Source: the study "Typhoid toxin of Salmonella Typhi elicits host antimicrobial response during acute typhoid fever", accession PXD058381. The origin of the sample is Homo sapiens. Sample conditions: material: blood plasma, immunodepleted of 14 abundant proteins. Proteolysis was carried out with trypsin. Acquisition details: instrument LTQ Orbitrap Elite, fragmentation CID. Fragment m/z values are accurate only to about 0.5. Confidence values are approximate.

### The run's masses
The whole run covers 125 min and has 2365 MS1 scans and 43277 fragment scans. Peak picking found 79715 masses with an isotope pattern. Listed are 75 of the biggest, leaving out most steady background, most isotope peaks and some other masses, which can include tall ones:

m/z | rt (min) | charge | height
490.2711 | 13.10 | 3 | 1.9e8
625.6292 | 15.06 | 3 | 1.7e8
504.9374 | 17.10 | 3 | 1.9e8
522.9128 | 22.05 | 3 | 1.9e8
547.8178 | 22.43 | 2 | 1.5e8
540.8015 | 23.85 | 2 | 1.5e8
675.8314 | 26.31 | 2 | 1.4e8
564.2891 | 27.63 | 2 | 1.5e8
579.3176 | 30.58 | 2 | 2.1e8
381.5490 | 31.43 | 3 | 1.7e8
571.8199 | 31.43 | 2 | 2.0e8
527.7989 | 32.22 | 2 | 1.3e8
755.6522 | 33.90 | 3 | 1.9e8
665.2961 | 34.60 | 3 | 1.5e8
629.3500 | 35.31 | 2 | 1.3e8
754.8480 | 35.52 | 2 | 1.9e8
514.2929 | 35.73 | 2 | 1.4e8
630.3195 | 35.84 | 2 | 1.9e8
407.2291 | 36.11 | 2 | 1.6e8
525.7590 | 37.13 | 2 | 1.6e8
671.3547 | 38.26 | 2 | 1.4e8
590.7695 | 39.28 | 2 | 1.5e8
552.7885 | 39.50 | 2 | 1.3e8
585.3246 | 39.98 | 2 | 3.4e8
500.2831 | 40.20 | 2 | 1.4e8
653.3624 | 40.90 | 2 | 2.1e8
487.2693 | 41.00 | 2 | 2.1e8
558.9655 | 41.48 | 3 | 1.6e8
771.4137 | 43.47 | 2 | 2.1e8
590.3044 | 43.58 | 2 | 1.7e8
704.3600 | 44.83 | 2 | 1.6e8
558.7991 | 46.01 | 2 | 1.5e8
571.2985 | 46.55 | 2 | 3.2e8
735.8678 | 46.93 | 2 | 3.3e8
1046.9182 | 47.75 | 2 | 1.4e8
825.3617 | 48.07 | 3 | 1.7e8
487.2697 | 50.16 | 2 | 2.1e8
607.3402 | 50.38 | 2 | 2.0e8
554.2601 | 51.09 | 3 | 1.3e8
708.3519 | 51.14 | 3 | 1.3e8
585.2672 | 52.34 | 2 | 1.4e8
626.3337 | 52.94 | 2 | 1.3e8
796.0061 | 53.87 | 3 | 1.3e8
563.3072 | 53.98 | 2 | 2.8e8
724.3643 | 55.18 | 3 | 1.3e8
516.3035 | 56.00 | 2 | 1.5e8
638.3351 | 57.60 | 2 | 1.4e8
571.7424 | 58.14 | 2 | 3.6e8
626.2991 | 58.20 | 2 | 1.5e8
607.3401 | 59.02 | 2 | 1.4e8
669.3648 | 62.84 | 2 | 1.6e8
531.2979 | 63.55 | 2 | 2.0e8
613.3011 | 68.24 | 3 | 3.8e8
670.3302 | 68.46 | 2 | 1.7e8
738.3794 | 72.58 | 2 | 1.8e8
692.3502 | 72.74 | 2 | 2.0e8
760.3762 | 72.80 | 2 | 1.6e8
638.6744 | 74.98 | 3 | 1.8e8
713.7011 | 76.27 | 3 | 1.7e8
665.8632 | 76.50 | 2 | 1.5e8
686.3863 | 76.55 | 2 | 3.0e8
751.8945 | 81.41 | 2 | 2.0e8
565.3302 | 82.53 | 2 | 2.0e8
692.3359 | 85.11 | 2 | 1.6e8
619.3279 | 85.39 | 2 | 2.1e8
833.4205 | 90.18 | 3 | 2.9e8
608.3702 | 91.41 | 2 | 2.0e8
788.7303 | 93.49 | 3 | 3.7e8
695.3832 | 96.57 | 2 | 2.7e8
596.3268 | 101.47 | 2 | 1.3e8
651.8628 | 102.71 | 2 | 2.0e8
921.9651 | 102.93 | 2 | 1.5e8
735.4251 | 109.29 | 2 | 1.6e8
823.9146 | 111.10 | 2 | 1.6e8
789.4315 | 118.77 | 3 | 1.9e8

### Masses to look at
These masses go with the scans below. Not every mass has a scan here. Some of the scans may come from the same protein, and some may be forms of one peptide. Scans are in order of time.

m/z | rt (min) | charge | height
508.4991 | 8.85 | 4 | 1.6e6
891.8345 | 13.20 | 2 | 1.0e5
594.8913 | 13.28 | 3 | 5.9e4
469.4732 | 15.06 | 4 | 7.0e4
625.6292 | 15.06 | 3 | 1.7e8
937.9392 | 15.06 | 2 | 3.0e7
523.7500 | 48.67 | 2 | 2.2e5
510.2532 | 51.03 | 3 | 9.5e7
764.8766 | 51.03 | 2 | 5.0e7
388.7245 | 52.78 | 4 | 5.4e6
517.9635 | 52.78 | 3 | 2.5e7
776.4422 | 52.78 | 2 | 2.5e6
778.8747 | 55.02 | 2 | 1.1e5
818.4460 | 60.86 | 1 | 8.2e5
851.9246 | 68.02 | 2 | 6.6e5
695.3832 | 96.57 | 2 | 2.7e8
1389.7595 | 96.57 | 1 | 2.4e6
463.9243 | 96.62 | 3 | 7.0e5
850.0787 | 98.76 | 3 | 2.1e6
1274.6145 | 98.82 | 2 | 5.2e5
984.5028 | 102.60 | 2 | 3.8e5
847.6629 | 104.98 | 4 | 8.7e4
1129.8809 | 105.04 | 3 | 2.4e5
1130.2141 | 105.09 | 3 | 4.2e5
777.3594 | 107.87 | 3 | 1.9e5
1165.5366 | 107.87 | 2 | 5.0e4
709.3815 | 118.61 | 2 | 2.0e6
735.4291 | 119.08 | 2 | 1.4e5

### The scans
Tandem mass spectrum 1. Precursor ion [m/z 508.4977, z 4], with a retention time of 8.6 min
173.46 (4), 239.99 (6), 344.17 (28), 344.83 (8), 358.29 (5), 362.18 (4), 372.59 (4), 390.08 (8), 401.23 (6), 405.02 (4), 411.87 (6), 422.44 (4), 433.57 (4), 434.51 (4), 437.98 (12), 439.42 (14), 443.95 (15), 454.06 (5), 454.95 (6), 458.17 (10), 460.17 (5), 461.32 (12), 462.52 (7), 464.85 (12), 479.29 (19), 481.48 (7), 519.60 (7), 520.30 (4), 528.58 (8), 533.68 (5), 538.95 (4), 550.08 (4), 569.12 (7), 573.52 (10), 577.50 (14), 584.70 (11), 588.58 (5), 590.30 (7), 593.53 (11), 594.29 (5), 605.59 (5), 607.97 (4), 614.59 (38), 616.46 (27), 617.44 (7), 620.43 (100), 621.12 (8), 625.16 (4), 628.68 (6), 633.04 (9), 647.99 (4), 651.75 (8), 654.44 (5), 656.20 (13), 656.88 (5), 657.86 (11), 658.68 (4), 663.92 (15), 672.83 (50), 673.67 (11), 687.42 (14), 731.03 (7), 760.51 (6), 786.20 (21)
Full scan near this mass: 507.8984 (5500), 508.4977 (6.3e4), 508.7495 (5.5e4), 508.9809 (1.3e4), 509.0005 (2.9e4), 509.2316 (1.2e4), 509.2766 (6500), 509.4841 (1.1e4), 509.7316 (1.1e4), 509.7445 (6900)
ID: no confident match

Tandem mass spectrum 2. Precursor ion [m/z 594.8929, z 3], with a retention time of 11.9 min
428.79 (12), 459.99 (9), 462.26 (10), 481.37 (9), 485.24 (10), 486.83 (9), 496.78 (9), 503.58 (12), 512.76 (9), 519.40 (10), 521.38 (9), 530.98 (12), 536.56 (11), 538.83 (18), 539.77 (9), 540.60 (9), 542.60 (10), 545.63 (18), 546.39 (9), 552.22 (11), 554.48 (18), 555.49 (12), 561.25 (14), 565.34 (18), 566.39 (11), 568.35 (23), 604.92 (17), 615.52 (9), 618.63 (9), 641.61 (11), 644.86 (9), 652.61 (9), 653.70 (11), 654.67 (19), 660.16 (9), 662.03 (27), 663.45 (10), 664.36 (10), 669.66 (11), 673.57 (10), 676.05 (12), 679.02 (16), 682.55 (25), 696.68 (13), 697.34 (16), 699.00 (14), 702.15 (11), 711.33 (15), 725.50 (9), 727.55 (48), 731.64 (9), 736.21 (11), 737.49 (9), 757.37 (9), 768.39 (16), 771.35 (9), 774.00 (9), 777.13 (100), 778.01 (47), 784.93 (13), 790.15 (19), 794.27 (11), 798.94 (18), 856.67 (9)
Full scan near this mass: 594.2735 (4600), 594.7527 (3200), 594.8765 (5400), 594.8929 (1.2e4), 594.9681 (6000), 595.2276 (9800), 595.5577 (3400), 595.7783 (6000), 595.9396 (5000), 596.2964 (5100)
ID: ADGESC[Carbamidomethyl]SASM[Oxidation]M[Oxidation]YQEGK - probable
Peak annotations:
  538.83 y9^2
  771.35 y6
  798.94 y14^2

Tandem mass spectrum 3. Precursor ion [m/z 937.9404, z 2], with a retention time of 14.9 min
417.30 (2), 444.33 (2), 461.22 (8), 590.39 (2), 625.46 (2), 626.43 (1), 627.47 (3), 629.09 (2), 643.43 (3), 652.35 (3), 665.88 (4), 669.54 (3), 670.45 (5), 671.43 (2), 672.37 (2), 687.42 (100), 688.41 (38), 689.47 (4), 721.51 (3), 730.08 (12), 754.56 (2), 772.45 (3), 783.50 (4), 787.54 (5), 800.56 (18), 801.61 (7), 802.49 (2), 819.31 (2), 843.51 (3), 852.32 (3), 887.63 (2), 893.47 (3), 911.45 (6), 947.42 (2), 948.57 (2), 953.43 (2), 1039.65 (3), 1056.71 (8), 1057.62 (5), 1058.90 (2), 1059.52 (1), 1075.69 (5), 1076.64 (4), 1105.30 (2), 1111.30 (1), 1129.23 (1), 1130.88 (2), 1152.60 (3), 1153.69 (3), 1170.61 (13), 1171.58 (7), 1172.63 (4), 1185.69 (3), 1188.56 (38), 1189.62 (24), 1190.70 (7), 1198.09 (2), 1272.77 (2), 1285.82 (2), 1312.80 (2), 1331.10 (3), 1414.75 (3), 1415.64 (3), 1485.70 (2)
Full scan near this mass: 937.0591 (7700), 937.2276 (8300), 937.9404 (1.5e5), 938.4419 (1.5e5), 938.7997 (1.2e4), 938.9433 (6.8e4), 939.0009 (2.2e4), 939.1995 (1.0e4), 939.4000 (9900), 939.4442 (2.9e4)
ID: ATEDEGSEQKIPEATNR - confident
Peak annotations:
  461.22 y4
  590.39 y5
  669.54 y6-H2O
  670.45 y6-NH3
  671.43 y6-NH3+i
  687.42 y6
  688.41 y6+i
  730.08 y13^2
  783.50 y7-NH3
  787.54 y14^2
  800.56 y7
  801.61 y7+i
  947.42 b9
  1039.65 y9-NH3
  1056.71 y9
  1075.69 b10
  1076.64 b10+i
  1170.61 b11-H2O
  1185.69 y10
  1188.56 b11
  1189.62 b11+i
  1272.77 y11
  1414.75 b13
  1485.70 b14

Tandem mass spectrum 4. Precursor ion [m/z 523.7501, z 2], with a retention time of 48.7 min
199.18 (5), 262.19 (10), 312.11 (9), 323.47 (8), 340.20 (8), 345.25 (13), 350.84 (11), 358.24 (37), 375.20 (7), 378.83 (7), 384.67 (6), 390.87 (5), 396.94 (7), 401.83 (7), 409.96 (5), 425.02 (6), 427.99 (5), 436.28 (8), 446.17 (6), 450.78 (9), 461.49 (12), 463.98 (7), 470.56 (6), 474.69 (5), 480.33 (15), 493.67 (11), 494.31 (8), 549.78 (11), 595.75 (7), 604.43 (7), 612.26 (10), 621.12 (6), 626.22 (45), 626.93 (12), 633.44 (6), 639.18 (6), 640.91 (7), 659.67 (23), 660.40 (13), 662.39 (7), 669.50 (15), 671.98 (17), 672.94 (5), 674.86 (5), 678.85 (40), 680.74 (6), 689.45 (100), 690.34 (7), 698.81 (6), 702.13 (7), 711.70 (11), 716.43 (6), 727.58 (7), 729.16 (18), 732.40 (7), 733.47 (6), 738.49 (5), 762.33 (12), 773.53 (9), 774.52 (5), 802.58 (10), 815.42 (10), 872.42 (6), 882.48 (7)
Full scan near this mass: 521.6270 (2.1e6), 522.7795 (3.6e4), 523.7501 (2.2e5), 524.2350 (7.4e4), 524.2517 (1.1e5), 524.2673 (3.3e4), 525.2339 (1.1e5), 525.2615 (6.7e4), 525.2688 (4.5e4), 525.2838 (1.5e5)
ID: [Formyl]-DTLPSC[Carbamidomethyl]AVR - likely
Peak annotations:
  340.20 b3-H2O
  345.25 y3
  358.24 b3
  689.45 y6
  690.34 y6+i
  773.53 b7
  774.52 b7+i
  802.58 y7
  872.42 b8

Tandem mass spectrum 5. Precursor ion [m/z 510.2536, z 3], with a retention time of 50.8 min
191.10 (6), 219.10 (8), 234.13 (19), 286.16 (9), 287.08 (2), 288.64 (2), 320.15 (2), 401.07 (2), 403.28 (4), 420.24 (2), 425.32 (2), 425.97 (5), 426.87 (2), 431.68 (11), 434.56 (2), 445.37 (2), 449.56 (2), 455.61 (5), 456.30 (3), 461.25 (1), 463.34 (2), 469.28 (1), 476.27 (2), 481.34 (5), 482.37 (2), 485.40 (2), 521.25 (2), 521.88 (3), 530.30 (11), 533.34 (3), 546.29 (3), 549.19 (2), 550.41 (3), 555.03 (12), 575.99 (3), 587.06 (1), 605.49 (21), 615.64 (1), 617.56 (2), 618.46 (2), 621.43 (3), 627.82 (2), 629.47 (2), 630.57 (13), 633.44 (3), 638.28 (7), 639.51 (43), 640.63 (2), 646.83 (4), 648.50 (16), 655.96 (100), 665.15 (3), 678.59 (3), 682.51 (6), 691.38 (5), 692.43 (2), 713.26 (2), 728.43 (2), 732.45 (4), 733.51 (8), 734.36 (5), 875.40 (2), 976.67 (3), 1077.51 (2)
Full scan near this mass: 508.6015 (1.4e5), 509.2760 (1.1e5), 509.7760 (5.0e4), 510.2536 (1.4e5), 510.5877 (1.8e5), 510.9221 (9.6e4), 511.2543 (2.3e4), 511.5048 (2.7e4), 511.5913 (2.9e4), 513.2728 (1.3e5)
ID: FATTFYQHLADSK - confident
Peak annotations:
  191.10 a2
  219.10 b2
  234.13 y2
  420.24 y4
  431.68 y11-H2O^3
  481.34 y8^2
  533.34 y5
  555.03 y9^2
  605.49 y10^2
  639.51 b11-H2O^2
  648.50 b11^2
  655.96 y11^2
  691.38 y12^2

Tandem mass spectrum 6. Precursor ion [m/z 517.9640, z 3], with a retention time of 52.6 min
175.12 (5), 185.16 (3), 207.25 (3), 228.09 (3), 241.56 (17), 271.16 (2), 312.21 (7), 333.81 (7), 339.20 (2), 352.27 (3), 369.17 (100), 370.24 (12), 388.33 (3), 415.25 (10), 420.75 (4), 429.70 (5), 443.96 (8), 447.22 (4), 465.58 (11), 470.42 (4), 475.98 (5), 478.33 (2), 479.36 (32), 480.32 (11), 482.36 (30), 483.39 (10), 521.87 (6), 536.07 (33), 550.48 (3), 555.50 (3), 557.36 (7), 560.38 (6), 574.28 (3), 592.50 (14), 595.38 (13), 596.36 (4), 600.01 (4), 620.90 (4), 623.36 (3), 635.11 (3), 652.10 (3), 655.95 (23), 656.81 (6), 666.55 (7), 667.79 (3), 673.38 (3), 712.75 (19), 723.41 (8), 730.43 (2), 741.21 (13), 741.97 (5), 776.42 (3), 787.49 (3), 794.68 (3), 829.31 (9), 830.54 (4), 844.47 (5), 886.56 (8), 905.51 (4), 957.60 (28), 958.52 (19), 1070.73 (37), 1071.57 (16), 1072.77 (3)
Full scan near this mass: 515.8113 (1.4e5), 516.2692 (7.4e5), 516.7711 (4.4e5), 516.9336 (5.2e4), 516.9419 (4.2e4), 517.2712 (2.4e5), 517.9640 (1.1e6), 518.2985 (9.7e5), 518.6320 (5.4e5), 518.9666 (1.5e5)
ID: AGLLRPDYALLGHR - confident
Peak annotations:
  175.12 y1
  185.16 y3^2
  312.21 y2
  333.81 y6^2
  369.17 y3
  370.24 y3+i
  415.25 y7^2
  443.96 b8^2
  479.36 b9^2
  482.36 y4
  536.07 b10^2
  592.50 b11^2
  595.38 y5
  596.36 y5+i
  620.90 b12^2
  655.95 y11^2
  666.55 y6
  712.75 y12^2
  723.41 b7
  741.21 y13^2
  886.56 b8
  957.60 b9
  958.52 b9+i
  1070.73 b10
  1071.57 b10+i

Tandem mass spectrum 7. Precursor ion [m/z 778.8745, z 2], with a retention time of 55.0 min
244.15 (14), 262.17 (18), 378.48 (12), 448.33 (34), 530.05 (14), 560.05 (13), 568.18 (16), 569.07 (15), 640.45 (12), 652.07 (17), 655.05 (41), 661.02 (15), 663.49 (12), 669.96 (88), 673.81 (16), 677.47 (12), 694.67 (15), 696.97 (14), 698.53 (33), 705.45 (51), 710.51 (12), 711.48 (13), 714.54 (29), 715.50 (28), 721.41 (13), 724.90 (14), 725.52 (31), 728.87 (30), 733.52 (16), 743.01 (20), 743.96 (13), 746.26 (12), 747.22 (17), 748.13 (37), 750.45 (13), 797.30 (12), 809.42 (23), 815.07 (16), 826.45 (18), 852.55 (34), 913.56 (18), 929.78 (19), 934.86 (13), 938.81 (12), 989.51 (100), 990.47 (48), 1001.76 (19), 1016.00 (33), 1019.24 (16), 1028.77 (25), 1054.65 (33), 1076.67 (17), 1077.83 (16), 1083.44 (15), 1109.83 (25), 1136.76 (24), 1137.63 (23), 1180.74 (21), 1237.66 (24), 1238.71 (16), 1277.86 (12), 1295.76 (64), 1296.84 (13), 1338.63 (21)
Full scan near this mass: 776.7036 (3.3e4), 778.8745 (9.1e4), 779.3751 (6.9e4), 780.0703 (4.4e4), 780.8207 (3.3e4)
Relative to scan 5, this peptide measures about 28.00 Da heavier. Moved by the same mass, divided by the ion's charge: scan 5's y2 to 262.17, y4 to 448.33, y11^2 to 669.96, y12^2 to 705.45.
ID: FATTFYQHLADS[Formyl]K - probable
Peak annotations:
  262.17 y2
  448.33 y4
  669.96 y11^2
  698.53 y6
  705.45 y12^2
  826.45 y7
  989.51 y8
  990.47 y8+i
  1109.83 b9
  1136.76 y9
  1180.74 b10
  1237.66 y10
  1238.71 y10+i
  1277.86 b11-H2O
  1295.76 b11
  1296.84 b11+i
  1338.63 y11

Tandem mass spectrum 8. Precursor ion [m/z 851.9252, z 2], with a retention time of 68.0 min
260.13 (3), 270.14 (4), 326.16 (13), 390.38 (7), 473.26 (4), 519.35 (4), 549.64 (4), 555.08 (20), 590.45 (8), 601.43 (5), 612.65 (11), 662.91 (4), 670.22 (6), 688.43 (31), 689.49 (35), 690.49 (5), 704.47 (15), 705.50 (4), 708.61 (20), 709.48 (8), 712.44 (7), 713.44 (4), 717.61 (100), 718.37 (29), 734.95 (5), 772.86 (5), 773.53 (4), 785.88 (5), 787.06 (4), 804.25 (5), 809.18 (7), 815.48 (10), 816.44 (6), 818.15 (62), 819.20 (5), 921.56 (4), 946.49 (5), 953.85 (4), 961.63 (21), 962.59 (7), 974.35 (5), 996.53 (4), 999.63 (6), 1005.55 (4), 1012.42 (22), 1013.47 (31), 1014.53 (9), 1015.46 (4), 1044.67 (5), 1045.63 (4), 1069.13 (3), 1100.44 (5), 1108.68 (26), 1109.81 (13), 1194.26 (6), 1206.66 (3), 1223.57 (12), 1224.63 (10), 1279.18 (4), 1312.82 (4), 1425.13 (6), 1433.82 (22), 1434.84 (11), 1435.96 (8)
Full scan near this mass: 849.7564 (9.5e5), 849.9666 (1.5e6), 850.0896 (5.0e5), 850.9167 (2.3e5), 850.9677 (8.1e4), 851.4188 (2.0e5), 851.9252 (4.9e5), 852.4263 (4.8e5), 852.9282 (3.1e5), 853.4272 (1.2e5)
ID: [Formyl]-LQPLDFKENAEQSR - probable
Peak annotations:
  270.14 b2
  390.38 y3
  519.35 y4
  555.08 y9^2
  590.45 y5
  612.65 y10^2
  704.47 y6
  705.50 y6+i
  708.61 y12-H2O^2
  717.61 y12^2
  815.48 y7-H2O
  961.63 y8
  962.59 y8+i
  999.63 b8
  1108.68 y9
  1109.81 y9+i
  1206.66 y10-NH3
  1223.57 y10
  1224.63 y10+i
  1433.82 y12
  1434.84 y12+i

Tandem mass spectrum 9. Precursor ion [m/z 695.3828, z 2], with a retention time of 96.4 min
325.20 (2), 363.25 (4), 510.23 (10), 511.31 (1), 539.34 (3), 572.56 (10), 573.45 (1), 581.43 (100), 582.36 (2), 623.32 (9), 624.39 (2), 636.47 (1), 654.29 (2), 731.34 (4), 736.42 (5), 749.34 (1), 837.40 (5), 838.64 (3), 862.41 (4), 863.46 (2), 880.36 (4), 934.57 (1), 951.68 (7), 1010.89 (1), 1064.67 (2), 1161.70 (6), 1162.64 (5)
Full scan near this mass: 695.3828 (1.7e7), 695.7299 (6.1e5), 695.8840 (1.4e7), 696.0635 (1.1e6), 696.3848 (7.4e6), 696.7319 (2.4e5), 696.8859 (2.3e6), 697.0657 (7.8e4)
ID: EVPLNTIIFMGR - confident
Peak annotations:
  363.25 y3
  510.23 y4
  511.31 y4+i
  572.56 y10-H2O^2
  581.43 y10^2
  623.32 y5
  624.39 y5+i
  654.29 b6
  736.42 y6
  837.40 y7
  862.41 b8-H2O
  880.36 b8
  951.68 y8
  1161.70 y10
  1162.64 y10+i

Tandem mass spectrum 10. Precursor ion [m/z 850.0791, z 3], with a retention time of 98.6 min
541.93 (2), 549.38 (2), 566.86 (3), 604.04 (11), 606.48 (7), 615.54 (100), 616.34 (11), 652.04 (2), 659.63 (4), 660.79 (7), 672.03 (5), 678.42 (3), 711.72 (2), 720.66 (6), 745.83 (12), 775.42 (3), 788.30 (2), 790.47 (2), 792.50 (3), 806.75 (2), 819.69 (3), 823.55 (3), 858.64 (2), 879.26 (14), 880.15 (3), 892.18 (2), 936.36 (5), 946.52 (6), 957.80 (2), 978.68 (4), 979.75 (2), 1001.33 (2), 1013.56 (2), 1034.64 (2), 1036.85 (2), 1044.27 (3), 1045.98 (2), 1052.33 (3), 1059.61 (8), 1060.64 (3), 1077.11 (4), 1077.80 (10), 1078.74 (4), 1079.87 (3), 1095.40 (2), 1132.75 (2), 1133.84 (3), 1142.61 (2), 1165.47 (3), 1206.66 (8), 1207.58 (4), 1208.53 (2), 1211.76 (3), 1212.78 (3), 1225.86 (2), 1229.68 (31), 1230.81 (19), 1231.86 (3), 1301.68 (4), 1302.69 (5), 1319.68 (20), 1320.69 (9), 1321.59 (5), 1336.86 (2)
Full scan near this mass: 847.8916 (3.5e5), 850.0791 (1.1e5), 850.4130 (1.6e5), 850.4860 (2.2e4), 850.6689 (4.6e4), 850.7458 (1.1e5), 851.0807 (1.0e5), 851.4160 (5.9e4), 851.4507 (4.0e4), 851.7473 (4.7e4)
ID: SC[Carbamidomethyl]DVESNPGIFLPPGTQAEFNLR - confident
Peak annotations:
  549.38 y4
  604.04 b11^2
  615.54 y11^2
  672.03 y12^2
  745.83 y13^2
  775.42 b7-NH3
  792.50 b7
  879.26 y16^2
  946.52 b9
  978.68 y8
  1044.27 y19^2
  1059.61 b10
  1060.64 b10+i
  1132.75 y10
  1206.66 b11
  1207.58 b11+i
  1211.76 y11-H2O
  1229.68 y11
  1230.81 y11+i
  1301.68 b12-H2O
  1302.69 b12-NH3
  1319.68 b12
  1320.69 b12+i

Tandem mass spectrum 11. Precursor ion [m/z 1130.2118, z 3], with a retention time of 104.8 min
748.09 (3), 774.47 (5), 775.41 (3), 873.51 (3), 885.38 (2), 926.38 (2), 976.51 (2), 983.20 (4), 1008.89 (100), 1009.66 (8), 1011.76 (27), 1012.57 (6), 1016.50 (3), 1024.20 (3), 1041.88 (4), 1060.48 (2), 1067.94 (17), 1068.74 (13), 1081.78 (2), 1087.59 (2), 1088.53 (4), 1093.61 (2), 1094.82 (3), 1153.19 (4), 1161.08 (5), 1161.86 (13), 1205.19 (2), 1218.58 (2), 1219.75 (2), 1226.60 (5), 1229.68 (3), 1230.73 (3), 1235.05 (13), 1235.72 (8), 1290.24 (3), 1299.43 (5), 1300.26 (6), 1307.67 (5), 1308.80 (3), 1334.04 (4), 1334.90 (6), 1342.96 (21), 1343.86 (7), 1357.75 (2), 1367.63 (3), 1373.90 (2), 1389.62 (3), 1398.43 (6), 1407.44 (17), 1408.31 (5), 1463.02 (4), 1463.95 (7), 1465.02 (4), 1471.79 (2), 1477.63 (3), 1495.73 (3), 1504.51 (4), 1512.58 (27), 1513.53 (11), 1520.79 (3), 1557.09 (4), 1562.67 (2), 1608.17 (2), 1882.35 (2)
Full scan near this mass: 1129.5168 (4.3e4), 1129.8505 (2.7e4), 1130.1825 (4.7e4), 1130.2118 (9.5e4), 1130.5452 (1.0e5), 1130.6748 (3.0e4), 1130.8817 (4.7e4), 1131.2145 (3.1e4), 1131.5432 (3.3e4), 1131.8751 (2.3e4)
ID: AGFGNQESEFWLGNENLHQLTLQGNWELR at M+1 - unlikely; AGFGNQESEFWLGNENLHQLTLQGN[Deamidated]WELR - unlikely; AGFGNQ[Deamidated]ESEFWLGNENLHQLTLQGNWELR - unlikely; AGFGNQESEFWLGNEN[Deamidated]LHQLTLQGNWELR - unlikely
Peak annotations under the best match:
  885.38 y7-NH3
  983.20 y16^2
  1011.76 y17^2
  1067.94 y18^2
  1161.08 y19^2
  1229.68 y10
  1230.73 y10+i
  1307.67 b23^2
  1342.96 y22^2
  1357.75 y11
  1407.44 y23^2

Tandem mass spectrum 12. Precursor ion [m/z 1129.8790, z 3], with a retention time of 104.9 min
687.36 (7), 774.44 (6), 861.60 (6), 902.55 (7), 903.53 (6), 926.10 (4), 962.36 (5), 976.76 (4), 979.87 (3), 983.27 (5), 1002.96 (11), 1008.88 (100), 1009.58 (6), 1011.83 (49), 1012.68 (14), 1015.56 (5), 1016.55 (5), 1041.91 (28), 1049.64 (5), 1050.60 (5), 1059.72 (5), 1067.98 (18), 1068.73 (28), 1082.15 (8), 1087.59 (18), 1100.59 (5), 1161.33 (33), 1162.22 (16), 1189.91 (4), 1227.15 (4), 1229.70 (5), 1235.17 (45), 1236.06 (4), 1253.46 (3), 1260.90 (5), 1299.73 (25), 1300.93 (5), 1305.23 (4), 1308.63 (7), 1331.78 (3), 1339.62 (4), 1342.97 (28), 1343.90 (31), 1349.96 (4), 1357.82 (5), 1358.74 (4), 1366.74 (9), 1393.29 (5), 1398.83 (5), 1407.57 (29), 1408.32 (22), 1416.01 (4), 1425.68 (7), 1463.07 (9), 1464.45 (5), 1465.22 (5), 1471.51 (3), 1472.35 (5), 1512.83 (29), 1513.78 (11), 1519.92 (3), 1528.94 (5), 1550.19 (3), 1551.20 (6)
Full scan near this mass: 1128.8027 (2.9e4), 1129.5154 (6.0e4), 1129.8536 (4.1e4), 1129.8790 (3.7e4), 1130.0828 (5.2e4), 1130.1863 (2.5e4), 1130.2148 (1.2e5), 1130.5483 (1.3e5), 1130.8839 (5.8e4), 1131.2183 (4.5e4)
ID: AGFGNQESEFWLGNENLHQLTLQGNWELR - confident
Peak annotations:
  687.36 b7-NH3
  861.60 y14^2
  926.10 y15^2
  1002.96 y17-NH3^2 or y17-H2O^2
  1011.83 y17^2
  1015.56 y8
  1067.98 y18^2
  1087.59 y27^3
  1161.33 y19^2
  1229.70 y10
  1253.46 b11
  1342.97 y22^2
  1357.82 y11
  1358.74 y11+i
  1366.74 b12
  1393.29 b25^2
  1407.57 y23^2

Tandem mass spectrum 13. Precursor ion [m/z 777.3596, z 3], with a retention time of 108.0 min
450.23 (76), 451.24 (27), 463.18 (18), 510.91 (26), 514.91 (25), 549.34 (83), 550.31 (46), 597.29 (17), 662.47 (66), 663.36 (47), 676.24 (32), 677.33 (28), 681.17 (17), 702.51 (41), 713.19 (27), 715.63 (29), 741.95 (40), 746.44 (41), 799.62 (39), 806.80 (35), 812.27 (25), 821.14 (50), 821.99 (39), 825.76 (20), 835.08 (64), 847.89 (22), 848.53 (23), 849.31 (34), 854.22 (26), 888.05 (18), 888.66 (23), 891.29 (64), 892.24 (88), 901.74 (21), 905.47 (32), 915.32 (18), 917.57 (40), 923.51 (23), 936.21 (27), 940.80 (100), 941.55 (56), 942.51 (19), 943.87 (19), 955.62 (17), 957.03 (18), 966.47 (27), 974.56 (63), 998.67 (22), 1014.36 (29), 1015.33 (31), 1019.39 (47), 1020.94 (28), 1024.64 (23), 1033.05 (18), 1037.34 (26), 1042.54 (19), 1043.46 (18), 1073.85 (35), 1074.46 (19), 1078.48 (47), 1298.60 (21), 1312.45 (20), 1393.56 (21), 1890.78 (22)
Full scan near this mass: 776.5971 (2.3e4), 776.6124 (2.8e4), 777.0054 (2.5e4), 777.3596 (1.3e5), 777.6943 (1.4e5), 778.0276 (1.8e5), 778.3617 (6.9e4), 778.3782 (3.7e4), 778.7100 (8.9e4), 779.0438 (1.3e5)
ID: ALPVFC[Carbamidomethyl]DM[Dioxidation]DTEGGGWLVFQR - probable
Peak annotations:
  450.23 y3
  451.24 y3+i
  549.34 y4
  662.47 y5
  713.19 b13^2
  741.95 b14^2
  825.76 b15-H2O^2
  835.08 b15^2
  848.53 y6
  891.29 b16^2
  901.74 y15^2
  905.47 y7
  940.80 b17^2
  966.47 b8
  1014.36 b18^2
  1019.39 y9
  1073.85 y18^2
  1078.48 b19^2

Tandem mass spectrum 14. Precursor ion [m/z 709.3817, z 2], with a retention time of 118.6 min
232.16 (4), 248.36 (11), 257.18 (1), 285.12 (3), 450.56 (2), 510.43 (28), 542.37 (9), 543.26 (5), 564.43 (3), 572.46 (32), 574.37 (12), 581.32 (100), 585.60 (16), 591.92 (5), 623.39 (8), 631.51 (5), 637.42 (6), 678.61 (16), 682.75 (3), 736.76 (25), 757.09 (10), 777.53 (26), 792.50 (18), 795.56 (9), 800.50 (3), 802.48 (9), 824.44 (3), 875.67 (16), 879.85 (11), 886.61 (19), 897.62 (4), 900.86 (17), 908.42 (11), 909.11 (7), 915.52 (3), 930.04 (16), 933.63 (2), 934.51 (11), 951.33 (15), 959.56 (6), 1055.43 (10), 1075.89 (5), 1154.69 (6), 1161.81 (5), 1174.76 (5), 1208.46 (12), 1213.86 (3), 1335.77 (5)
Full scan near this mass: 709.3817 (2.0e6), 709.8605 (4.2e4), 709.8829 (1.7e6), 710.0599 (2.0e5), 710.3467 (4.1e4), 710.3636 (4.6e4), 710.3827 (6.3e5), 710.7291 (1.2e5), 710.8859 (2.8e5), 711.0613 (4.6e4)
Relative to scan 9, this peptide measures about 28.00 Da heavier. Shared peaks include scan 9's y4, y5, y8 and y10. Moved by the same mass: that scan's b8 to 908.42.
ID: [Formyl]-EVPLNTIIFMGR - probable
Peak annotations:
  232.16 y2
  257.18 b2
  510.43 y4
  564.43 b5-NH3
  572.46 y10-H2O^2
  581.32 b5
  623.39 y5
  777.53 b7-H2O
  795.56 b7
  908.42 b8
  933.63 y8-H2O
  934.51 y8-NH3
  951.33 y8
  1055.43 b9
  1161.81 y10

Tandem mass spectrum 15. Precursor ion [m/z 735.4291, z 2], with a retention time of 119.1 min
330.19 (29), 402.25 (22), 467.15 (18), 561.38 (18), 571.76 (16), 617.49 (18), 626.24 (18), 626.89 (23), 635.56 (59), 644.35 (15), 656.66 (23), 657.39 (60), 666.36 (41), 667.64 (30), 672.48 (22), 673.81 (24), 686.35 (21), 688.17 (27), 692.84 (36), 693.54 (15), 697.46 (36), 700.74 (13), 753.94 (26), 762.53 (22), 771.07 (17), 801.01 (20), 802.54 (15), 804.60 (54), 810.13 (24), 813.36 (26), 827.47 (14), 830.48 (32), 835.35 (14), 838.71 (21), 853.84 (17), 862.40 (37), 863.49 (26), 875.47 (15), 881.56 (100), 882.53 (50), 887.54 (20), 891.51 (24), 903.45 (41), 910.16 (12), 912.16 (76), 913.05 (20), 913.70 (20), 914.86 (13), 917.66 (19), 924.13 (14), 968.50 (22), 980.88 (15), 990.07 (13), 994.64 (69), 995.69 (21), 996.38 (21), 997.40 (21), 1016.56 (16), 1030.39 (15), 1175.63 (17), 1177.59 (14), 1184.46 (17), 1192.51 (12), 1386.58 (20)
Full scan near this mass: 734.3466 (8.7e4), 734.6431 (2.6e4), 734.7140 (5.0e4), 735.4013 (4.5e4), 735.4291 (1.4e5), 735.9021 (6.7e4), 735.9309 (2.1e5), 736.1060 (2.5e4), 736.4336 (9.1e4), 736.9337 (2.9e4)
ID: [Formyl]-IALGGLLFPASNLR - possible
Peak annotations:
  402.25 y3
  657.39 y6
  666.36 b7
  804.60 y7
  813.36 b8
  917.66 y8
  1030.39 y9

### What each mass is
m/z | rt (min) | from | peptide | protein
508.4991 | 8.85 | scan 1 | no label | -
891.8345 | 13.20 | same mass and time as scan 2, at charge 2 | ADGESC[Carbamidomethyl]SASM[Oxidation]M[Oxidation]YQEGK | SERPINC1
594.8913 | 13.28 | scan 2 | ADGESC[Carbamidomethyl]SASM[Oxidation]M[Oxidation]YQEGK | SERPINC1
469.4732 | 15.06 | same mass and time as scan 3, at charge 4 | ATEDEGSEQKIPEATNR | SERPINC1
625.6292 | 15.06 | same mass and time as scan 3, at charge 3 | ATEDEGSEQKIPEATNR | SERPINC1
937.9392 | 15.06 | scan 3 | ATEDEGSEQKIPEATNR | SERPINC1
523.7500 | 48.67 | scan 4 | [Formyl]-DTLPSC[Carbamidomethyl]AVR (uncertain) | PGLYRP2, if the peptide is right
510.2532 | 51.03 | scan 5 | FATTFYQHLADSK | SERPINC1
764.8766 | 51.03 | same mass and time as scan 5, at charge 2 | FATTFYQHLADSK | SERPINC1
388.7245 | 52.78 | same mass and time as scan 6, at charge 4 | AGLLRPDYALLGHR | PGLYRP2
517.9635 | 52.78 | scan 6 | AGLLRPDYALLGHR | PGLYRP2
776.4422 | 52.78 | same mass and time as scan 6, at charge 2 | AGLLRPDYALLGHR | PGLYRP2
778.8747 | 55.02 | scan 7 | FATTFYQHLADS[Formyl]K | SERPINC1
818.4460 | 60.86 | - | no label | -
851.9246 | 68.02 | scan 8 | [Formyl]-LQPLDFKENAEQSR | SERPINC1
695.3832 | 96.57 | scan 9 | EVPLNTIIFMGR | SERPINC1
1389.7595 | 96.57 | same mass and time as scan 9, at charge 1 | EVPLNTIIFMGR | SERPINC1
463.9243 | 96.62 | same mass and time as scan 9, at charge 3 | EVPLNTIIFMGR | SERPINC1
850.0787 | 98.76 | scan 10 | SC[Carbamidomethyl]DVESNPGIFLPPGTQAEFNLR | SHBG
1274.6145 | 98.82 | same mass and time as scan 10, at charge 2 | SC[Carbamidomethyl]DVESNPGIFLPPGTQAEFNLR | SHBG
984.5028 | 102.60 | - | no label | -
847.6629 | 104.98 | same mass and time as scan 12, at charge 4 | AGFGNQESEFWLGNENLHQLTLQGNWELR | FCN3
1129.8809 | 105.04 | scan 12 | AGFGNQESEFWLGNENLHQLTLQGNWELR | FCN3
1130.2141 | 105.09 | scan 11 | AGFGNQESEFWLGNENLHQLTLQGNWELR at M+1 (only a guess) | FCN3, if the peptide is right
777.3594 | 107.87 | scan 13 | ALPVFC[Carbamidomethyl]DM[Dioxidation]DTEGGGWLVFQR | FCN3
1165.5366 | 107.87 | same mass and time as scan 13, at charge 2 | ALPVFC[Carbamidomethyl]DM[Dioxidation]DTEGGGWLVFQR | FCN3
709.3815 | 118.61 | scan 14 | [Formyl]-EVPLNTIIFMGR | SERPINC1
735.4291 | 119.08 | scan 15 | [Formyl]-IALGGLLFPASNLR (only a guess) | SHBG, if the peptide is right

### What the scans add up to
- Scans 2, 3, 5, 7, 8, 9 and 14: 5 peptides of Antithrombin-III (SERPINC1, P01008). These scans cover residues 62-78, 90-102, 202-215, 274-289 and 446-457 of its 464 residues.
- Scans 12 and 13: 2 peptides of Ficolin-3 (FCN3, O75636). These scans cover residues 116-135 and 152-180 of its 299 residues. Scan 11 may belong here too.